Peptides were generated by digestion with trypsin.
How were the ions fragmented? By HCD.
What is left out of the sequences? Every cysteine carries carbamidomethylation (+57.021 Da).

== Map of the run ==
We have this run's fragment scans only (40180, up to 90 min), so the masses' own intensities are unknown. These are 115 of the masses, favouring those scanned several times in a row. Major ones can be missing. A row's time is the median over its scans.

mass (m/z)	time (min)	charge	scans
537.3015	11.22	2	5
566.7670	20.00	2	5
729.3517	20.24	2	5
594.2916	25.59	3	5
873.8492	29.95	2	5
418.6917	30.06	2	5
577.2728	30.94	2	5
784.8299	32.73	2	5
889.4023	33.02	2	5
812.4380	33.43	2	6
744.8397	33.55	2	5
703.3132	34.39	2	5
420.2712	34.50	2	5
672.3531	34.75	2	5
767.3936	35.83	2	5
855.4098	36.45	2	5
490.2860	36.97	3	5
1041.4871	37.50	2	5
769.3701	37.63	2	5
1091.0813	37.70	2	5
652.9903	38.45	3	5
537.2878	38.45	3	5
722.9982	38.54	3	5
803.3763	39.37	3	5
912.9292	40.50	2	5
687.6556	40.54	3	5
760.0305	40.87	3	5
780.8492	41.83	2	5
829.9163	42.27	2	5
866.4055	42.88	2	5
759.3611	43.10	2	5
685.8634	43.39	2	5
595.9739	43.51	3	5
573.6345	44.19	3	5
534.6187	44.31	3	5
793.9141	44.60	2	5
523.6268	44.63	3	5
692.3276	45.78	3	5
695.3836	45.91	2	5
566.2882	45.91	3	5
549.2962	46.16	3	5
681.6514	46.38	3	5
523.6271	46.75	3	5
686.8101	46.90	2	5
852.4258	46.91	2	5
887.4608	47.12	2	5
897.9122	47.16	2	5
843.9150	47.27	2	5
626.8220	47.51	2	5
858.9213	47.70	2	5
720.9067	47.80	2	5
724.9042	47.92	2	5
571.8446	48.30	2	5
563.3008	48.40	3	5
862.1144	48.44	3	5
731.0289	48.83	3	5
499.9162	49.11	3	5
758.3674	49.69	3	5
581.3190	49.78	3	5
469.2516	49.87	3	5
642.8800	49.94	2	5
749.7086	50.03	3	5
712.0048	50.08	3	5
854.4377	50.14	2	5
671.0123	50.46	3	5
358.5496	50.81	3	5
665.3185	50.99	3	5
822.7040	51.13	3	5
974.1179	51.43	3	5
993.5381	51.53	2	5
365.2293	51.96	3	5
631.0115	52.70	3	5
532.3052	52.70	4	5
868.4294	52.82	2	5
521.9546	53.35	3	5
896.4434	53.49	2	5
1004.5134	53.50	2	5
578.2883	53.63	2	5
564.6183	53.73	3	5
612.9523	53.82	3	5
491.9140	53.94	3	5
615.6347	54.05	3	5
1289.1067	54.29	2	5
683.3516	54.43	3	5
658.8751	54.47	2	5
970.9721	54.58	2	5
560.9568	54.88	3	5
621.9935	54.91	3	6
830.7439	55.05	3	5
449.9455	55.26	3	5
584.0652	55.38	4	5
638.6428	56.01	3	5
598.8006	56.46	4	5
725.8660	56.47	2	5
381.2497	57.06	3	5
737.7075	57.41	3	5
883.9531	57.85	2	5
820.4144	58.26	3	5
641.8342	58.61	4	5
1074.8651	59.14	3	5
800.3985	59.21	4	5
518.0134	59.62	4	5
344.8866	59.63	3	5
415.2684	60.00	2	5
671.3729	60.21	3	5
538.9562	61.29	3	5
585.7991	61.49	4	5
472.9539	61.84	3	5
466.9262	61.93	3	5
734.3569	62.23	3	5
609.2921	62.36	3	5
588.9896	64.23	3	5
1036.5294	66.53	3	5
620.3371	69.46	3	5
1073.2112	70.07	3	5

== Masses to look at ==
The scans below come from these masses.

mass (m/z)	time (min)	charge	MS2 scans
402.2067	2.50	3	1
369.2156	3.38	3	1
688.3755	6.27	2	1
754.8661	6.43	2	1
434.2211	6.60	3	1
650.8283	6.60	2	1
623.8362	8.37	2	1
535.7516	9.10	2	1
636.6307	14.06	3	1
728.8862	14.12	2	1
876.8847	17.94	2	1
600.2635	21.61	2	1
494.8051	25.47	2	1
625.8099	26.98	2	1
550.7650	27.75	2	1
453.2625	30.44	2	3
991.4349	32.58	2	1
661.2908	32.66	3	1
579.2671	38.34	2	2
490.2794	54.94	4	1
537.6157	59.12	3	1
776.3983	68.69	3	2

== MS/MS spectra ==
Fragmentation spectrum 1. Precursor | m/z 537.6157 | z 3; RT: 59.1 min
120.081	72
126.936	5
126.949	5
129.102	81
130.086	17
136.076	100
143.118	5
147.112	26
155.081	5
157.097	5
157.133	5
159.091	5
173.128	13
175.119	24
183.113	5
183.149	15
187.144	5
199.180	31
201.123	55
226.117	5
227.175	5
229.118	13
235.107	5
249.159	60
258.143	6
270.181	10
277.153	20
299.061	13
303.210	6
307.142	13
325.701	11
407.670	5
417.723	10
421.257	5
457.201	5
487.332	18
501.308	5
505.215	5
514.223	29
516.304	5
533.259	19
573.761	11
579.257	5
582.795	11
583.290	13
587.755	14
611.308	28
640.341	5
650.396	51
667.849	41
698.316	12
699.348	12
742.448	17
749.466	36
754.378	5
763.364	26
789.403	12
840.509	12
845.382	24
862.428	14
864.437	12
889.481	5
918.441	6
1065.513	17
Rank 1: YLLGVFENKAEAEK, 90%
Explained peaks:
* 120.081 = immonium F
* 129.102 = y(1)-H2O
* 130.086 = y(1)-NH3
* 136.076 = immonium Y
* 147.112 = y(1)
* 249.159 = a(2)
* 258.143 = y(2)-H2O
* 270.181 = internal-LGV
* 277.153 = b(2)
* 533.259 = y(9)++
* 582.795 = y(10)++
* 611.308 = y(11)++
* 667.849 = y(12)++
* 789.403 = y(7)
* 918.441 = y(8)
* 1065.513 = y(9)

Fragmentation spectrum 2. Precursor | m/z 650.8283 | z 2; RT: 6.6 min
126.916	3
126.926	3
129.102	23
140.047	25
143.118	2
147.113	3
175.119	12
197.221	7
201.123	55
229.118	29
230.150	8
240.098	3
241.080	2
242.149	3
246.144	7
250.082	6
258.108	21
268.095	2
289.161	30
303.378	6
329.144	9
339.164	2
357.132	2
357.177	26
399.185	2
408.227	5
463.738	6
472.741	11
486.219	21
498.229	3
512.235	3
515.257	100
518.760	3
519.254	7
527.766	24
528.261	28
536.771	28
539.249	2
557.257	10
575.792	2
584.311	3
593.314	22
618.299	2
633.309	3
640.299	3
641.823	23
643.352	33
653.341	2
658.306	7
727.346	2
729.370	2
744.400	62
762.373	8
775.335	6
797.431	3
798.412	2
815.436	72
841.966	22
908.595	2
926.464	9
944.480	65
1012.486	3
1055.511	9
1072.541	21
Rank 1: DLQEATKPENR, 99%
Explained peaks:
* 175.119 = y(1)
* 201.123 = a(2)
* 229.118 = b(2)
* 230.150 = internal-TK
* 240.098 = internal-QE-H2O
* 242.149 = internal-LQ
* 258.108 = internal-QE
* 289.161 = y(2)
* 329.144 = internal-QEA
* 339.164 = b(3)-H2O
* 357.177 = b(3)
* 463.738 = y(8)-H2O++
* 472.741 = y(8)++
* 486.219 = b(4)
* 498.229 = y(4)-NH3
* 515.257 = y(4)
* 527.766 = y(9)-H2O++
* 528.261 = y(9)-NH3++
* 536.771 = y(9)++
* 539.249 = b(5)-H2O
* 557.257 = b(5)
* 584.311 = y(10)-H2O++
* 593.314 = y(10)++
* 640.299 = b(6)-H2O
* 641.823 = prec-H2O++
* 643.352 = y(5)
* 658.306 = b(6)
* 744.400 = y(6)
* 797.431 = y(7)-H2O
* 798.412 = y(7)-NH3
* 815.436 = y(7)
* 926.464 = y(8)-H2O
* 944.480 = y(8)
* 1012.486 = b(9)
* 1055.511 = y(9)-NH3
* 1072.541 = y(9)

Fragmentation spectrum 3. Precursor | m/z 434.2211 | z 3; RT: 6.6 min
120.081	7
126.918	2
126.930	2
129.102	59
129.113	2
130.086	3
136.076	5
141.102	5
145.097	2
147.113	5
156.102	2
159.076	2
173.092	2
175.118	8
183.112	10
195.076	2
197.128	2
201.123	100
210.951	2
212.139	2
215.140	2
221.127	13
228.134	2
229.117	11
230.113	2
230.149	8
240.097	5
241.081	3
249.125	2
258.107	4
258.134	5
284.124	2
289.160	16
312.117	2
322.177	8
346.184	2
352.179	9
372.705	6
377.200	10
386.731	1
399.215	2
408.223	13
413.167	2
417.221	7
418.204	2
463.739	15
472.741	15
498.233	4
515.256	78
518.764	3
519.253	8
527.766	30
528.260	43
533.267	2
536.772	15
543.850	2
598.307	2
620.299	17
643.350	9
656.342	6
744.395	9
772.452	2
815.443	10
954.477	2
Same neutral mass as scan 2, at another charge and at about the same time. The peaks in common include scan 2's y(1), y(2), y(4), y(5), y(6), y(7), y(8)++ and y(9)++.
Rank 1: DLQEATKPENR, 99%
Explained peaks:
* 129.113 = immonium R
* 145.097 = internal-AT-CO
* 173.092 = internal-AT
* 175.118 = y(1)
* 201.123 = a(2)
* 212.139 = internal-TK-H2O
* 229.117 = b(2)
* 230.113 = internal-QE-CO
* 230.149 = internal-TK
* 240.097 = internal-QE-H2O
* 249.125 = y(4)-H2O++
* 258.107 = internal-QE
* 258.134 = y(4)++
* 289.160 = y(2)
* 322.177 = y(5)++
* 372.705 = y(6)++
* 399.215 = y(7)-H2O++
* 408.223 = y(7)++
* 418.204 = y(3)
* 463.739 = y(8)-H2O++
* 472.741 = y(8)++
* 498.233 = y(4)-NH3
* 515.256 = y(4)
* 527.766 = y(9)-H2O++
* 528.260 = y(9)-NH3++
* 536.772 = y(9)++
* 643.350 = y(5)
* 744.395 = y(6)
* 815.443 = y(7)

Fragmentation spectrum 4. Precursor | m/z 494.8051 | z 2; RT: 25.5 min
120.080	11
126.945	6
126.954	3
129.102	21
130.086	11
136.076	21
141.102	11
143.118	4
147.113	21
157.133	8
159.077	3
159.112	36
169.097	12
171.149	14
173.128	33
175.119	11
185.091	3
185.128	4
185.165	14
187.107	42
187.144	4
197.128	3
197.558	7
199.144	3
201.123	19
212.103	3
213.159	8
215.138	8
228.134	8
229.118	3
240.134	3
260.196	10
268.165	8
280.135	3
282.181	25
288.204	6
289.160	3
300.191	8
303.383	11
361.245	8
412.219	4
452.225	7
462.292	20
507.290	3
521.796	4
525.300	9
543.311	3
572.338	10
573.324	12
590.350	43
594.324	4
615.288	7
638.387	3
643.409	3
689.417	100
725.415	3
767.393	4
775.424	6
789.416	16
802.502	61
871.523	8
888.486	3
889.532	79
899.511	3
Rank 1: VSIVQTTIK, 99%
Explained peaks:
* 129.102 = y(1)-H2O
* 130.086 = y(1)-NH3
* 147.113 = y(1)
* 159.112 = a(2)
* 169.097 = b(2)-H2O
* 173.128 = internal-SI-CO
* 185.165 = internal-IV-CO
* 187.107 = b(2)
* 187.144 = internal-TI-CO
* 197.128 = internal-TI-H2O
* 201.123 = internal-SI
* 213.159 = internal-IV
* 215.138 = internal-TI
* 228.134 = internal-VQ
* 260.196 = y(2)
* 282.181 = b(3)-H2O
* 300.191 = b(3)
* 361.245 = y(3)
* 462.292 = y(4)
* 572.338 = y(5)-H2O
* 573.324 = y(5)-NH3
* 590.350 = y(5)
* 689.417 = y(6)
* 802.502 = y(7)
* 871.523 = y(8)-H2O
* 889.532 = y(8)

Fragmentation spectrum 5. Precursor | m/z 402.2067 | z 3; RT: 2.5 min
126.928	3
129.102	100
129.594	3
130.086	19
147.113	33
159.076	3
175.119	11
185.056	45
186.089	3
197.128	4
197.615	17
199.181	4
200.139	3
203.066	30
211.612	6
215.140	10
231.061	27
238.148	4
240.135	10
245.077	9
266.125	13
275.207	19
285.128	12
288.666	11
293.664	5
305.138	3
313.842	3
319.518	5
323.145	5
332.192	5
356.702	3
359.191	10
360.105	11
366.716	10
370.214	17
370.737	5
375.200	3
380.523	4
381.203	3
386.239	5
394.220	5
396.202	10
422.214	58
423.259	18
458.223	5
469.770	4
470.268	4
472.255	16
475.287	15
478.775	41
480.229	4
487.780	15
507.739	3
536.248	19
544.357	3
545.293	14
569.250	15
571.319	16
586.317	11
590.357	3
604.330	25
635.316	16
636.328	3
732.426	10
Rank 1: DDELKEAEKK, 99%
Explained peaks:
* 129.102 = y(1)-H2O
* 129.594 = y(2)-NH3++
* 130.086 = y(1)-NH3
* 147.113 = y(1)
* 203.066 = a(2)
* 231.061 = b(2)
* 238.148 = y(4)++
* 275.207 = y(2)
* 293.664 = y(5)-H2O++
* 360.105 = b(3)
* 366.716 = y(6)++
* 386.239 = y(3)-H2O
* 396.202 = prec-H2O+++
* 423.259 = y(7)++
* 458.223 = internal-KEAE
* 475.287 = y(4)
* 478.775 = y(8)-H2O++
* 487.780 = y(8)++
* 545.293 = y(9)++
* 586.317 = y(5)-H2O
* 604.330 = y(5)
* 732.426 = y(6)

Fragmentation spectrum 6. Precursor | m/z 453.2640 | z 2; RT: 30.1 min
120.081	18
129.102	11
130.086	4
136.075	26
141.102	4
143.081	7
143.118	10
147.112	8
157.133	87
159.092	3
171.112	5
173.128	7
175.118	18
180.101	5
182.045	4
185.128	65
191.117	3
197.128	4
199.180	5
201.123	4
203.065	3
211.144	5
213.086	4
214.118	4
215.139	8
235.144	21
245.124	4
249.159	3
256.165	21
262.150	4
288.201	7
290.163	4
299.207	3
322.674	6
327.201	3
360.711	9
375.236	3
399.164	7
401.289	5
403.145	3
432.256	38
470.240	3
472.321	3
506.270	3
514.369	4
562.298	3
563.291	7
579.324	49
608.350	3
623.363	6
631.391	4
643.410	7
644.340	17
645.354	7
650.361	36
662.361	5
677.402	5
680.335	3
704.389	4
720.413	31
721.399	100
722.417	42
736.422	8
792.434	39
Rank 1: LAAAFGISR, 99%
Explained peaks:
* 120.081 = immonium F
* 143.081 = internal-AA
* 143.118 = internal-GI-CO
* 157.133 = a(2)
* 171.112 = internal-GI
* 173.128 = internal-IS-CO
* 175.118 = y(1)
* 185.128 = b(2)
* 201.123 = internal-IS
* 214.118 = internal-AAA
* 245.124 = y(2)-NH3
* 256.165 = b(3)
* 262.150 = y(2)
* 290.163 = y(5)++
* 299.207 = a(4)
* 327.201 = b(4)
* 375.236 = y(3)
* 432.256 = y(4)
* 562.298 = y(5)-NH3
* 579.324 = y(5)
* 650.361 = y(6)
* 721.399 = y(7)
* 792.434 = y(8)

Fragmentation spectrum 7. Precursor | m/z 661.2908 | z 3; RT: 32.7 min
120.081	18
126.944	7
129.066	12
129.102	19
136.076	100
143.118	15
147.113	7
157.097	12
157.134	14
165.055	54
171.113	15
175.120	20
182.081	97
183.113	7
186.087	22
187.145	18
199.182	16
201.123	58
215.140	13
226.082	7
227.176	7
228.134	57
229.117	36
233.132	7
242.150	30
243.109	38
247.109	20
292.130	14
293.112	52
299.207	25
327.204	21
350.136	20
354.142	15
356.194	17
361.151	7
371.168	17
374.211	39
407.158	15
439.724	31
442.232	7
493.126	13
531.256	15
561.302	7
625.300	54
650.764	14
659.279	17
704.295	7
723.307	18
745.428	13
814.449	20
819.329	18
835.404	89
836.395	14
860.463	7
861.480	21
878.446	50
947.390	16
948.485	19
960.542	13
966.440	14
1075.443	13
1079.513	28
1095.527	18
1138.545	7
Rank 1: VGAVDM(+15.99)DDQQNQQIGGQY, 75% or VGAVDM(+15.99)DDQQNQQLGGQY, 20%
I/L variants: identical fragment masses.
Explained peaks, assuming the first:
* 129.102 = a(2)
* 136.076 = immonium Y
* 157.097 = b(2)
* 182.081 = y(1)
* 228.134 = b(3)
* 243.109 = internal-GGQ
* 292.130 = y(2)-H2O
* 293.112 = y(2)-NH3
* 299.207 = a(4)
* 327.204 = b(4)
* 350.136 = y(3)-NH3
* 356.194 = internal-QIGG
* 371.168 = internal-QQN
* 407.158 = y(4)-NH3
* 442.232 = b(5)
* 493.126 = internal-DM(+15.99)DD
* 704.295 = b(7)
* 819.329 = b(8)
* 947.390 = b(9)
* 1075.443 = b(10)

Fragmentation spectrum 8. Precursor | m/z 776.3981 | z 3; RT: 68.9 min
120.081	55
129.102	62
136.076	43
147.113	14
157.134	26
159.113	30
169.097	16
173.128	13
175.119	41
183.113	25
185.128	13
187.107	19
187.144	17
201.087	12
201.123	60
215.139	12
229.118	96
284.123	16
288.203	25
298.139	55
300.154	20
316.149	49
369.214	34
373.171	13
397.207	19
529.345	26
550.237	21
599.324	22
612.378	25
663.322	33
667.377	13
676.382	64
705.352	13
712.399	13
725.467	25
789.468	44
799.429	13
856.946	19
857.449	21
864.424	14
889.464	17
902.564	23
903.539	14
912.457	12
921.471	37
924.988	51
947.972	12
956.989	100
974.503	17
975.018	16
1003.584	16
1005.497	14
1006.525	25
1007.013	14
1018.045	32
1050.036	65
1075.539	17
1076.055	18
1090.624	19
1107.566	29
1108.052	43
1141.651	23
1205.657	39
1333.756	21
Rank 1: LDSVAEDTYKDSTLIM(+15.99)QLLR, 99%
Explained peaks:
* 136.076 = immonium Y
* 159.113 = internal-SV-CO
* 169.097 = internal-SV-H2O
* 175.119 = y(1)
* 187.107 = internal-SV
* 187.144 = internal-TL-CO
* 201.087 = internal-AE
* 201.123 = a(2)
* 215.139 = internal-TL
* 229.118 = b(2)
* 288.203 = y(2)
* 298.139 = b(3)-H2O
* 300.154 = internal-VAE
* 316.149 = b(3)
* 373.171 = internal-DSVA
* 397.207 = b(4)-H2O
* 529.345 = y(4)
* 667.377 = y(11)++
* 676.382 = y(5)
* 725.467 = y(6)-CH4SO
* 789.468 = y(6)
* 799.429 = y(13)++
* 856.946 = y(14)++
* 857.449 = y(14)++ isotope
* 889.464 = y(15)-CH4SO++
* 902.564 = y(7)
* 912.457 = y(15)-H2O++
* 921.471 = y(15)++
* 924.988 = y(16)-CH4SO++
* 947.972 = y(16)-H2O++
* 956.989 = y(16)++
* 1003.584 = y(8)
* 1006.525 = y(17)++
* 1018.045 = y(18)-CH4SO++
* 1050.036 = y(18)++
* 1090.624 = y(9)
* 1107.566 = y(19)++
* 1141.651 = y(10)-CH4SO
* 1205.657 = y(10)
* 1333.756 = y(11)

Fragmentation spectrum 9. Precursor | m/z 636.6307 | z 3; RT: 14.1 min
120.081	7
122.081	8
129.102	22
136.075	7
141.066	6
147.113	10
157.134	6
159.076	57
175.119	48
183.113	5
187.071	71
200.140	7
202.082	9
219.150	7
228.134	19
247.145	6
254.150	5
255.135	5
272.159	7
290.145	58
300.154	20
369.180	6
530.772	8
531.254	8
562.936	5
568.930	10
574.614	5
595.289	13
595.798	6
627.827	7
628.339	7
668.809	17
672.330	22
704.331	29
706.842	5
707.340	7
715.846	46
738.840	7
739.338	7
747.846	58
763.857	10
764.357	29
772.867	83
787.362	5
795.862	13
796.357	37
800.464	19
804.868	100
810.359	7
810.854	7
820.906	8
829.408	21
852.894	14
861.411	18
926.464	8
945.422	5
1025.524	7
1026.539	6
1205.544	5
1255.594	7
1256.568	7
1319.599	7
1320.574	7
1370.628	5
Rank 1: DALNSAM(+15.99)EEEIKRDDR, 99%
Explained peaks:
* 159.076 = a(2)
* 175.119 = y(1)
* 187.071 = b(2)
* 200.140 = internal-LN-CO
* 202.082 = internal-NS
* 228.134 = internal-LN
* 272.159 = a(3)
* 290.145 = y(2)
* 300.154 = b(3)
* 530.772 = y(8)++
* 595.289 = y(9)++
* 668.809 = y(10)++
* 672.330 = y(11)-CH4SO++
* 704.331 = y(11)++
* 715.846 = y(12)-CH4SO++
* 738.840 = y(12)-H2O++
* 739.338 = y(12)-NH3++
* 747.846 = y(12)++
* 772.867 = y(13)-CH4SO++
* 795.862 = y(13)-H2O++
* 796.357 = y(13)-NH3++
* 804.868 = y(13)++
* 829.408 = y(14)-CH4SO++
* 852.894 = y(14)-NH3++
* 861.411 = y(14)++
* 1319.599 = y(10)-NH3

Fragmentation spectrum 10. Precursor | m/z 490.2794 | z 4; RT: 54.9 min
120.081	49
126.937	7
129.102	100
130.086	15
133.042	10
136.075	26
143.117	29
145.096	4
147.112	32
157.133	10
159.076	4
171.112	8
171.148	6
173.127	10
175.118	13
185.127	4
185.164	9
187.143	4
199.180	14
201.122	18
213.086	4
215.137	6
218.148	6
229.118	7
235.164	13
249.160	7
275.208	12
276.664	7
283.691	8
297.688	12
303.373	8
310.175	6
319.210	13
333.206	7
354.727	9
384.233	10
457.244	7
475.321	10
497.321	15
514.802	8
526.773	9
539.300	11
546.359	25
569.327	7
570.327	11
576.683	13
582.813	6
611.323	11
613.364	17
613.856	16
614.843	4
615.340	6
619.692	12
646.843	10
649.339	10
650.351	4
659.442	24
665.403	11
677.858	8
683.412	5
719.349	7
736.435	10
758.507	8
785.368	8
Rank 1: LNRLPAAGSGDM(+15.99)VLATVKK at M+1, 99%
Explained peaks:
* 129.102 = y(1)-H2O
* 130.086 = y(1)-NH3
* 147.112 = y(1)
* 249.160 = b(4)++
* 275.208 = y(2)
* 297.688 = b(5)++
* 333.206 = b(6)++
* 384.233 = b(3)
* 475.321 = y(4)
* 497.321 = b(4)
* 526.773 = b(11)++
* 539.300 = y(10)++
* 546.359 = y(5)
* 582.813 = y(11)++
* 611.323 = y(12)++
* 614.843 = y(13)-CH4SO++
* 615.340 = y(18)+++
* 646.843 = y(13)++
* 659.442 = y(6)
* 665.403 = b(6)
* 736.435 = b(7)
* 758.507 = y(7)

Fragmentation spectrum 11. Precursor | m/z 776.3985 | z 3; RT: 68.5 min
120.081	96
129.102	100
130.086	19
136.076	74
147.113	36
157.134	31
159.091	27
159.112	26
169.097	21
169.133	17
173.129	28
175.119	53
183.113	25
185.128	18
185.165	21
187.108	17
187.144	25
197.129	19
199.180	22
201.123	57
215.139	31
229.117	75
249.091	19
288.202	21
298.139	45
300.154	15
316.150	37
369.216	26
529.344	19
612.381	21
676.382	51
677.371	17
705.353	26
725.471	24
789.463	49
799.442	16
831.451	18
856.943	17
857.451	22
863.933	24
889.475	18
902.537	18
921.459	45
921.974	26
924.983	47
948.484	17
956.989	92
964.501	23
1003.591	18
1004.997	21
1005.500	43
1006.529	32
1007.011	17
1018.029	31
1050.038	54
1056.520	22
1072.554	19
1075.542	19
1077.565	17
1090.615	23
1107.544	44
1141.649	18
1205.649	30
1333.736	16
Same precursor as scan 8 and at about the same time. The peaks in common include that scan's y(11), y(13)++, y(14)++, y(15)++, y(16)++, y(17)++, y(18)++ and y(19)++.
Rank 1: LDSVAEDTYKDSTLIM(+15.99)QLLR, 99%
Explained peaks:
* 136.076 = immonium Y
* 159.112 = internal-SV-CO
* 169.097 = internal-SV-H2O
* 175.119 = y(1)
* 187.108 = internal-SV
* 187.144 = internal-TL-CO
* 197.129 = internal-TL-H2O
* 201.123 = a(2)
* 215.139 = internal-TL
* 229.117 = b(2)
* 288.202 = y(2)
* 298.139 = b(3)-H2O
* 300.154 = internal-VAE
* 316.150 = b(3)
* 529.344 = y(4)
* 612.381 = y(5)-CH4SO
* 676.382 = y(5)
* 789.463 = y(6)
* 799.442 = y(13)++
* 856.943 = y(14)++
* 857.451 = y(14)++ isotope
* 902.537 = y(7)
* 921.459 = y(15)++
* 924.983 = y(16)-CH4SO++
* 948.484 = y(16)-NH3++
* 956.989 = y(16)++
* 1003.591 = y(8)
* 1006.529 = y(17)++
* 1018.029 = y(18)-CH4SO++
* 1050.038 = y(18)++
* 1075.542 = y(19)-CH4SO++
* 1090.615 = y(9)
* 1107.544 = y(19)++
* 1141.649 = y(10)-CH4SO
* 1205.649 = y(10)
* 1333.736 = y(11)

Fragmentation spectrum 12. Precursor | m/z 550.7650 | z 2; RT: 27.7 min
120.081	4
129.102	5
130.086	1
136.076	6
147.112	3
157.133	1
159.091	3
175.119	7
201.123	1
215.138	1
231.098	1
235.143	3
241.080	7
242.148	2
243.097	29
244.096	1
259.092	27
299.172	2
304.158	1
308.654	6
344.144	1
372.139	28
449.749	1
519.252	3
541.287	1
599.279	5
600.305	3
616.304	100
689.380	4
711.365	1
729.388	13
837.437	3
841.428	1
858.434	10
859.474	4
Rank 1: (+42.01)-AEEIPNTER, 99%
Explained peaks:
* 175.119 = y(1)
* 231.098 = internal-TE
* 241.080 = internal-EE-H2O
* 243.097 = b(2)
* 259.092 = internal-EE
* 304.158 = y(2)
* 308.654 = y(5)++
* 344.144 = a(3)
* 372.139 = b(3)
* 519.252 = y(4)
* 599.279 = y(5)-NH3
* 616.304 = y(5)
* 729.388 = y(6)
* 858.434 = y(7)

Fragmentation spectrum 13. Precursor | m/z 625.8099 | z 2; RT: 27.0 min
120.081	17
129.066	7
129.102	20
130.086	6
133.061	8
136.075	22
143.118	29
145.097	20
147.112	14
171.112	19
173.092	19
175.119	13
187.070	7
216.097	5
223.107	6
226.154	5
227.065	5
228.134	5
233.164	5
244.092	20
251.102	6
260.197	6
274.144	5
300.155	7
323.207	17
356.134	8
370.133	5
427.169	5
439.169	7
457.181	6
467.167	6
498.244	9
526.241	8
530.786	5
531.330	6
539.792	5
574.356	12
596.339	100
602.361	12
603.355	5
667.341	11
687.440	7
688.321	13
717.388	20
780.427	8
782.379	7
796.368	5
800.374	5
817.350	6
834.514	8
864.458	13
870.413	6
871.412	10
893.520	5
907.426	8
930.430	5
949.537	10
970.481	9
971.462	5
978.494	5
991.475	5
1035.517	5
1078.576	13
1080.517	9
Rank 1: GASGNFDAAALTR, 99%
Explained peaks:
* 120.081 = immonium F
* 129.066 = b(2)
* 175.119 = y(1)
* 216.097 = b(3)
* 370.133 = b(5)-NH3
* 602.361 = y(6)
* 717.388 = y(7)
* 864.458 = y(8)
* 978.494 = y(9)
* 1035.517 = y(10)

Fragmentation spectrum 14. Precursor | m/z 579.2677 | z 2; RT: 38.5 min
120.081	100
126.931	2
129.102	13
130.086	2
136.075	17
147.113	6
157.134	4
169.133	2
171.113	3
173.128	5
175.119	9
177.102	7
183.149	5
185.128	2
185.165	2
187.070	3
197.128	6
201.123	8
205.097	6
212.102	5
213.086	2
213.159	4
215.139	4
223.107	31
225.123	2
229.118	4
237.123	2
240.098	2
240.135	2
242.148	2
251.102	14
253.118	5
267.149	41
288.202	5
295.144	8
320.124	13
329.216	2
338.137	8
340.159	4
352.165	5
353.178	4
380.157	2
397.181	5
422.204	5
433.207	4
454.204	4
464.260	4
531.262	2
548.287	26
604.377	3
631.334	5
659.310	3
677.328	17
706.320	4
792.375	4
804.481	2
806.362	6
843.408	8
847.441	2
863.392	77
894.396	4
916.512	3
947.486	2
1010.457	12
Rank 1: not identified

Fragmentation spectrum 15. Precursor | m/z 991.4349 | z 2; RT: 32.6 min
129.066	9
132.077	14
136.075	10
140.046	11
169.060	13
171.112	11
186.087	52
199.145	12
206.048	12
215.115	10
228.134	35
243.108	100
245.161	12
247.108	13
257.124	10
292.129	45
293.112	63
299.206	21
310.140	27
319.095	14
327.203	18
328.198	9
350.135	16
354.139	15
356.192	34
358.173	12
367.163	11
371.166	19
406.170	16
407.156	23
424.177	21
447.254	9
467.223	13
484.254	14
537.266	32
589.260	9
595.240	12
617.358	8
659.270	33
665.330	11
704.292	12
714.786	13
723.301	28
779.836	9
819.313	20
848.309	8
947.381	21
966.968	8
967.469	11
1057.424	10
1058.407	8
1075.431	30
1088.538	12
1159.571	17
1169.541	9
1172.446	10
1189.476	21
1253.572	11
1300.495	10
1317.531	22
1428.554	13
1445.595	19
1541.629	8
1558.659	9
Rank 1: VGAVDM(+15.99)DDQQNQQIGGQY, 75% or VGAVDM(+15.99)DDQQNQQLGGQY, 20%
I/L variants: identical fragment masses.
Explained peaks, assuming the first:
* 129.066 = internal-GA
* 136.075 = immonium Y
* 171.112 = internal-AV
* 186.087 = internal-GQ
* 215.115 = internal-QN-CO
* 228.134 = b(3)
* 243.108 = internal-QN
* 257.124 = internal-QQ
* 292.129 = y(2)-H2O
* 293.112 = y(2)-NH3
* 299.206 = a(4)
* 310.140 = y(2)
* 327.203 = b(4)
* 350.135 = y(3)-NH3
* 356.192 = internal-QIGG
* 367.163 = y(3)
* 371.166 = internal-QQN
* 406.170 = y(4)-H2O
* 407.156 = y(4)-NH3
* 424.177 = y(4)
* 484.254 = internal-NQQI
* 537.266 = y(5)
* 589.260 = b(6)
* 665.330 = y(6)
* 704.292 = b(7)
* 819.313 = b(8)
* 947.381 = b(9)
* 1057.424 = b(10)-H2O
* 1058.407 = b(10)-NH3
* 1075.431 = b(10)
* 1172.446 = b(11)-NH3
* 1189.476 = b(11)
* 1300.495 = b(12)-NH3
* 1317.531 = b(12)
* 1428.554 = b(13)-NH3
* 1445.595 = b(13)
* 1541.629 = b(14)-NH3
* 1558.659 = b(14)

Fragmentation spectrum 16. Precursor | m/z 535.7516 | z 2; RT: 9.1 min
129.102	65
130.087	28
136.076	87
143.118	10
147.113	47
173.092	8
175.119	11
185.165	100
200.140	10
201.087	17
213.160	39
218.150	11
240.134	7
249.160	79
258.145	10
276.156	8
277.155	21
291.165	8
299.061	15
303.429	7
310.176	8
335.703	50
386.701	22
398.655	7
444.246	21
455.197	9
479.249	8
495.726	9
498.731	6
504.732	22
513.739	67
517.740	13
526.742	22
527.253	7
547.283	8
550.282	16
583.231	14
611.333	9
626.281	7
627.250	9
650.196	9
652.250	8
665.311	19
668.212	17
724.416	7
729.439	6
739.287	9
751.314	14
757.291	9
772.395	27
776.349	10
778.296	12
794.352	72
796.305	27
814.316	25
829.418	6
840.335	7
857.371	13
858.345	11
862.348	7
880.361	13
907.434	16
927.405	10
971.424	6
Rank 1: YLEDASTSGK, 99%
Explained peaks:
* 129.102 = y(1)-H2O
* 130.087 = y(1)-NH3
* 136.076 = immonium Y
* 147.113 = y(1)
* 249.160 = a(2)
* 277.155 = b(2)
* 291.165 = y(3)
* 479.249 = y(5)
* 526.742 = prec-H2O++
* 550.282 = y(6)
* 665.311 = y(7)
* 776.349 = y(8)-H2O
* 794.352 = y(8)
* 907.434 = y(9)

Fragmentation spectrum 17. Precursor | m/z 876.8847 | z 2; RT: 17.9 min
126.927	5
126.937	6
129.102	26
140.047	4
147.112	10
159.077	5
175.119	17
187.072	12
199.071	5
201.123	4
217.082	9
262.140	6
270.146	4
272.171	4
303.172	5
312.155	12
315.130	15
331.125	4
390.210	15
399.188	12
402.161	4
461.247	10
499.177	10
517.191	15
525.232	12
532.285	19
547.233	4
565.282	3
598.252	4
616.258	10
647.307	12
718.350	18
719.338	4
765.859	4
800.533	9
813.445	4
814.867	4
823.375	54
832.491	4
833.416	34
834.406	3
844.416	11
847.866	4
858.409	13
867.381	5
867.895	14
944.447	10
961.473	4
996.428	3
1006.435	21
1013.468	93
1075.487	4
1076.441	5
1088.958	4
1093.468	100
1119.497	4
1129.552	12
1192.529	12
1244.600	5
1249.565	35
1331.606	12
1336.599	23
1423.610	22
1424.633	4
Rank 1: ESISSGVSQCADAASQR, 90%
Explained peaks:
* 159.077 = internal-AS
* 175.119 = y(1)
* 187.072 = internal-AD
* 199.071 = b(2)-H2O
* 201.123 = internal-SI
* 217.082 = b(2)
* 303.172 = y(2)
* 312.155 = b(3)-H2O
* 390.210 = y(3)
* 399.188 = b(4)-H2O
* 461.247 = y(4)
* 532.285 = y(5)
* 547.233 = y(10)++
* 647.307 = y(6)
* 718.350 = y(7)
* 867.895 = prec-H2O++
* 1006.435 = y(9)
* 1076.441 = y(10)-NH3
* 1093.468 = y(10)
* 1192.529 = y(11)
* 1249.565 = y(12)
* 1336.599 = y(13)
* 1423.610 = y(14)

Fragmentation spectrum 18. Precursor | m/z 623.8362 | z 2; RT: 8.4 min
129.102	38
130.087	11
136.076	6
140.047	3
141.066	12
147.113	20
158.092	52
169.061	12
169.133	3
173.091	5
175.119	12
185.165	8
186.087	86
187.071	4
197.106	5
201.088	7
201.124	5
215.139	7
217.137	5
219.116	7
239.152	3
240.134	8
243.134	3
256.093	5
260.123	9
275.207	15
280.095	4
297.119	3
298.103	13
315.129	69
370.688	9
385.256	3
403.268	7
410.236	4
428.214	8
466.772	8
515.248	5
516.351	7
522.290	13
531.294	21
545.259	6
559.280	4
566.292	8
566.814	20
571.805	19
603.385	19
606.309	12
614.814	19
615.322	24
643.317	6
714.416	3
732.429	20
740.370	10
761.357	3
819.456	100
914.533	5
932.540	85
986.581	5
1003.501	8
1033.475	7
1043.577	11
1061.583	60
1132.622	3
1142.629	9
Rank 1: NAELSESLQKK, 99%
Explained peaks:
* 129.102 = y(1)-H2O
* 130.087 = y(1)-NH3
* 147.113 = y(1)
* 158.092 = a(2)
* 169.061 = b(2)-NH3
* 173.091 = internal-AE-CO
* 186.087 = b(2)
* 201.088 = internal-AE
* 201.124 = internal-LS
* 215.139 = internal-EL-CO
* 243.134 = internal-EL
* 275.207 = y(2)
* 297.119 = b(3)-H2O
* 298.103 = b(3)-NH3
* 315.129 = b(3)
* 385.256 = y(3)-H2O
* 403.268 = y(3)
* 410.236 = y(7)++
* 428.214 = b(4)
* 466.772 = y(8)++
* 515.248 = b(5)
* 516.351 = y(4)
* 522.290 = y(9)-H2O++
* 531.294 = y(9)++
* 566.814 = y(10)++
* 603.385 = y(5)
* 615.322 = prec-NH3++
* 714.416 = y(6)-H2O
* 732.429 = y(6)
* 819.456 = y(7)
* 914.533 = y(8)-H2O
* 932.540 = y(8)
* 1043.577 = y(9)-H2O
* 1061.583 = y(9)
* 1132.622 = y(10)

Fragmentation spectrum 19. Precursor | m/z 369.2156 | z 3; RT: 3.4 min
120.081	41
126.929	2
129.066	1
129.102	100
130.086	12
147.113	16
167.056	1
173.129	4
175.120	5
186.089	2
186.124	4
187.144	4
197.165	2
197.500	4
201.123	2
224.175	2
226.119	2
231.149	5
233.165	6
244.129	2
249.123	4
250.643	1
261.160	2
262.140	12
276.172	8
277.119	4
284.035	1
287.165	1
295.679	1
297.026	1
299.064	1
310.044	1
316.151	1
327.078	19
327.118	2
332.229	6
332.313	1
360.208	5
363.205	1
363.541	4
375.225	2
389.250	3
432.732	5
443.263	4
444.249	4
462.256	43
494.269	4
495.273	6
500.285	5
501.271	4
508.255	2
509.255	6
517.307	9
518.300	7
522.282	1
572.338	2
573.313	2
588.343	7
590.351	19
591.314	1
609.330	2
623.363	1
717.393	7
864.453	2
Rank 1: KLFEAGQGKK, 99%
Explained peaks:
* 120.081 = immonium F
* 129.102 = y(1)-H2O
* 130.086 = y(1)-NH3
* 147.113 = y(1)
* 186.124 = b(3)-H2O++
* 224.175 = b(2)-H2O
* 250.643 = b(4)-H2O++
* 332.229 = y(3)
* 363.541 = prec-NH3+++
* 389.250 = b(3)
* 432.732 = y(8)++
* 443.263 = y(4)-NH3
* 500.285 = b(4)-H2O
* 501.271 = b(4)-NH3
* 517.307 = y(5)
* 518.300 = b(4)
* 588.343 = y(6)
* 717.393 = y(7)
* 864.453 = y(8)

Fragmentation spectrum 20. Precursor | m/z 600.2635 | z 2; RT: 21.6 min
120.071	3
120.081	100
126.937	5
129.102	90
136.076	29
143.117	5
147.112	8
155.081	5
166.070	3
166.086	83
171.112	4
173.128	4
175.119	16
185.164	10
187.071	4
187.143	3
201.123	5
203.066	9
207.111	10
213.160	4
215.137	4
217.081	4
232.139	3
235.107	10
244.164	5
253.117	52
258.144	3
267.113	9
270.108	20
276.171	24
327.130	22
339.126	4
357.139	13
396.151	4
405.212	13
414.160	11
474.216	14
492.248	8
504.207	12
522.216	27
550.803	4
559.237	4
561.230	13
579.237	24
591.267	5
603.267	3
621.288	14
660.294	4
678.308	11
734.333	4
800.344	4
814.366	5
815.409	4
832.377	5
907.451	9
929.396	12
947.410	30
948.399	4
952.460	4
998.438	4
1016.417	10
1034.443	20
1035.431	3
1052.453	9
Rank 1: FKESEGPGDSF, 99%
Explained peaks:
* 120.081 = immonium F
* 155.081 = internal-GP
* 166.086 = y(1)
* 187.071 = internal-EG
* 203.066 = internal-DS
* 217.081 = internal-ES
* 235.107 = y(2)-H2O
* 253.117 = y(2)
* 258.144 = internal-KE
* 270.108 = internal-PGD
* 276.171 = b(2)
* 327.130 = internal-GPGD
* 357.139 = internal-PGDS
* 405.212 = b(3)
* 474.216 = internal-KESE
* 492.248 = b(4)
* 504.207 = y(5)-H2O
* 522.216 = y(5)
* 561.230 = y(6)-H2O
* 579.237 = y(6)
* 591.267 = prec-H2O++
* 621.288 = b(5)
* 660.294 = b(6)-H2O
* 678.308 = b(6)
* 814.366 = b(8)-H2O
* 832.377 = b(8)
* 929.396 = b(9)-H2O
* 947.410 = b(9)
* 1016.417 = b(10)-H2O
* 1034.443 = b(10)
* 1035.431 = y(10)-NH3
* 1052.453 = y(10)

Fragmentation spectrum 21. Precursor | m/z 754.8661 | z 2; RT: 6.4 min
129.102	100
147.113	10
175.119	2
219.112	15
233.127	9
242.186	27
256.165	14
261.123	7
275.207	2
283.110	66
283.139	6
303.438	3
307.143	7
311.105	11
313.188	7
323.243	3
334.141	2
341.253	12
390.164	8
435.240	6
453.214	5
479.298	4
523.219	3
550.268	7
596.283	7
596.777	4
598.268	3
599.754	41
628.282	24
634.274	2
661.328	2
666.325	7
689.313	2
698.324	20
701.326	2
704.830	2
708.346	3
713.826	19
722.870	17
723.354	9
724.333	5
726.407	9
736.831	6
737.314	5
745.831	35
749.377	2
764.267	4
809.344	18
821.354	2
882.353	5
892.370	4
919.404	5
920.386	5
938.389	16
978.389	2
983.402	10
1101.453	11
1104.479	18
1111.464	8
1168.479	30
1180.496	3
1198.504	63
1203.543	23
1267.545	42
Rank 1: IKVGGATETEM(+15.99)NDK, 99%
Explained peaks:
* 129.102 = y(1)-H2O
* 147.113 = y(1)
* 242.186 = b(2)
* 323.243 = b(3)-H2O
* 341.253 = b(3)
* 523.219 = y(4)
* 634.274 = y(12)++
* 666.325 = y(13)-CH4SO++
* 689.313 = y(13)-H2O++
* 698.324 = y(13)++
* 722.870 = prec-CH4SO++
* 882.353 = y(7)
* 919.404 = y(8)-CH4SO
* 983.402 = y(8)
* 1104.479 = y(11)-CH4SO
* 1111.464 = y(10)
* 1168.479 = y(11)
* 1203.543 = y(12)-CH4SO
* 1267.545 = y(12)
Probable co-eluting peptide: M(+15.99)YPYEGSDDKCK (2+, m/z 754.81): y(2) 307.143, b(2) 311.105, y(3) 435.240, y(4) 550.268, y(7) 809.344, y(8) 938.389, y(9) 1101.453, y(10) 1198.504

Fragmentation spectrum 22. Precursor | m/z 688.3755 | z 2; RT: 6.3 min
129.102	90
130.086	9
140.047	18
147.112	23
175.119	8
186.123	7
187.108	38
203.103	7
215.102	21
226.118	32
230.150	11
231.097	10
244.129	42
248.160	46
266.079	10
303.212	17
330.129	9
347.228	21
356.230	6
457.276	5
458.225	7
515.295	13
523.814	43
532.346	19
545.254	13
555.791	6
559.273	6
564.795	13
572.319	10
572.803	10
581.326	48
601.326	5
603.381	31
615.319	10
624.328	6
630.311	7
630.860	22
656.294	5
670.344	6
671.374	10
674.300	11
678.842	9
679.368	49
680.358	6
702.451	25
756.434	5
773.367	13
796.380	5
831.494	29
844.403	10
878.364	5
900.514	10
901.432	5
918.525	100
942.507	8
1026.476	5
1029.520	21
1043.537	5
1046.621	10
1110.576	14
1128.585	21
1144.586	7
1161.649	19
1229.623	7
Rank 1: DVDKSEVAGKVTK, 99%
Explained peaks:
* 129.102 = y(1)-H2O
* 130.086 = y(1)-NH3
* 147.112 = y(1)
* 186.123 = internal-GK
* 187.108 = a(2)
* 215.102 = b(2)
* 230.150 = y(2)-H2O
* 244.129 = internal-DK
* 248.160 = y(2)
* 330.129 = b(3)
* 347.228 = y(3)
* 356.230 = internal-VAGK
* 458.225 = b(4)
* 515.295 = y(10)-NH3++
* 523.814 = y(10)++
* 532.346 = y(5)
* 545.254 = b(5)
* 555.791 = b(11)-H2O++
* 564.795 = b(11)++
* 572.319 = y(11)-H2O++
* 581.326 = y(11)++
* 603.381 = y(6)
* 615.319 = b(12)++
* 630.860 = y(12)++
* 656.294 = b(6)-H2O
* 674.300 = b(6)
* 679.368 = prec-H2O++
* 702.451 = y(7)
* 773.367 = b(7)
* 831.494 = y(8)
* 844.403 = b(8)
* 900.514 = y(9)-H2O
* 901.432 = b(9)
* 918.525 = y(9)
* 1029.520 = b(10)
* 1046.621 = y(10)
* 1110.576 = b(11)-H2O
* 1128.585 = b(11)
* 1161.649 = y(11)
* 1229.623 = b(12)

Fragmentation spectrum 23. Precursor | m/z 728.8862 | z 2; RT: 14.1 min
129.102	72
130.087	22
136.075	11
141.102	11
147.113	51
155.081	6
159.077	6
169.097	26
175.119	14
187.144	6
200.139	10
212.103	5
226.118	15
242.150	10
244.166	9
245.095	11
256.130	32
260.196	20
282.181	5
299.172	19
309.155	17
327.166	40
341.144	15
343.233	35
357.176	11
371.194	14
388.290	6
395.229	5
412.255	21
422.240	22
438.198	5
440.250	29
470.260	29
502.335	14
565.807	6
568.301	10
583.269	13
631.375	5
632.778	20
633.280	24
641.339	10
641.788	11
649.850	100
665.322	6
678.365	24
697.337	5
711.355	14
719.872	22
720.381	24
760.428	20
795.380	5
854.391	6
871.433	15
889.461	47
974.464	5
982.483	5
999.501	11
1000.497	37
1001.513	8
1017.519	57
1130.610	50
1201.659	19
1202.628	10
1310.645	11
Rank 1: TGPALQEEENKIK, 99%
Explained peaks:
* 129.102 = y(1)-H2O
* 130.087 = y(1)-NH3
* 141.102 = internal-PA-CO
* 147.113 = y(1)
* 155.081 = internal-GP
* 159.077 = b(2)
* 169.097 = internal-PA
* 226.118 = internal-GPA
* 242.150 = internal-LQ
* 256.130 = b(3)
* 260.196 = y(2)
* 282.181 = internal-PAL
* 299.172 = a(4)
* 309.155 = b(4)-H2O
* 327.166 = b(4)
* 371.194 = internal-LQE
* 388.290 = y(3)
* 412.255 = a(5)
* 422.240 = b(5)-H2O
* 440.250 = b(5)
* 502.335 = y(4)
* 565.807 = y(9)++
* 568.301 = b(6)
* 631.375 = y(5)
* 641.339 = y(11)-NH3++
* 649.850 = y(11)++
* 678.365 = y(12)++
* 719.872 = prec-H2O++
* 720.381 = prec-NH3++
* 760.428 = y(6)
* 889.461 = y(7)
* 999.501 = y(8)-H2O
* 1000.497 = y(8)-NH3
* 1017.519 = y(8)
* 1130.610 = y(9)
* 1310.645 = b(12)

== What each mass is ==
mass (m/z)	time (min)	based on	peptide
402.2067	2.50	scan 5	DDELKEAEKK
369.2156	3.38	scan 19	KLFEAGQGKK
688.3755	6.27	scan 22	DVDKSEVAGKVTK
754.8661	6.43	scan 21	IKVGGATETEM(+15.99)NDK
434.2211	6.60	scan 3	DLQEATKPENR
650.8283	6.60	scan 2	DLQEATKPENR
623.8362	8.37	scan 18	NAELSESLQKK
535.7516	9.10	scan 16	YLEDASTSGK
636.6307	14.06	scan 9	DALNSAM(+15.99)EEEIKRDDR
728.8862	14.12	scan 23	TGPALQEEENKIK
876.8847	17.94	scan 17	ESISSGVSQCADAASQR
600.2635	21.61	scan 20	FKESEGPGDSF
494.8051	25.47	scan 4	VSIVQTTIK
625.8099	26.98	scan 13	GASGNFDAAALTR
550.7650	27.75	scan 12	(+42.01)-AEEIPNTER
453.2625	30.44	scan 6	LAAAFGISR
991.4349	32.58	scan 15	VGAVDM(+15.99)DDQQNQQIGGQY (I or L uncertain)
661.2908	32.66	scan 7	VGAVDM(+15.99)DDQQNQQIGGQY (I or L uncertain)
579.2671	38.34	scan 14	not assigned
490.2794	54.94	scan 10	LNRLPAAGSGDM(+15.99)VLATVKK at M+1
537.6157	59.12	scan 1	YLLGVFENKAEAEK
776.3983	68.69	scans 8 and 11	LDSVAEDTYKDSTLIM(+15.99)QLLR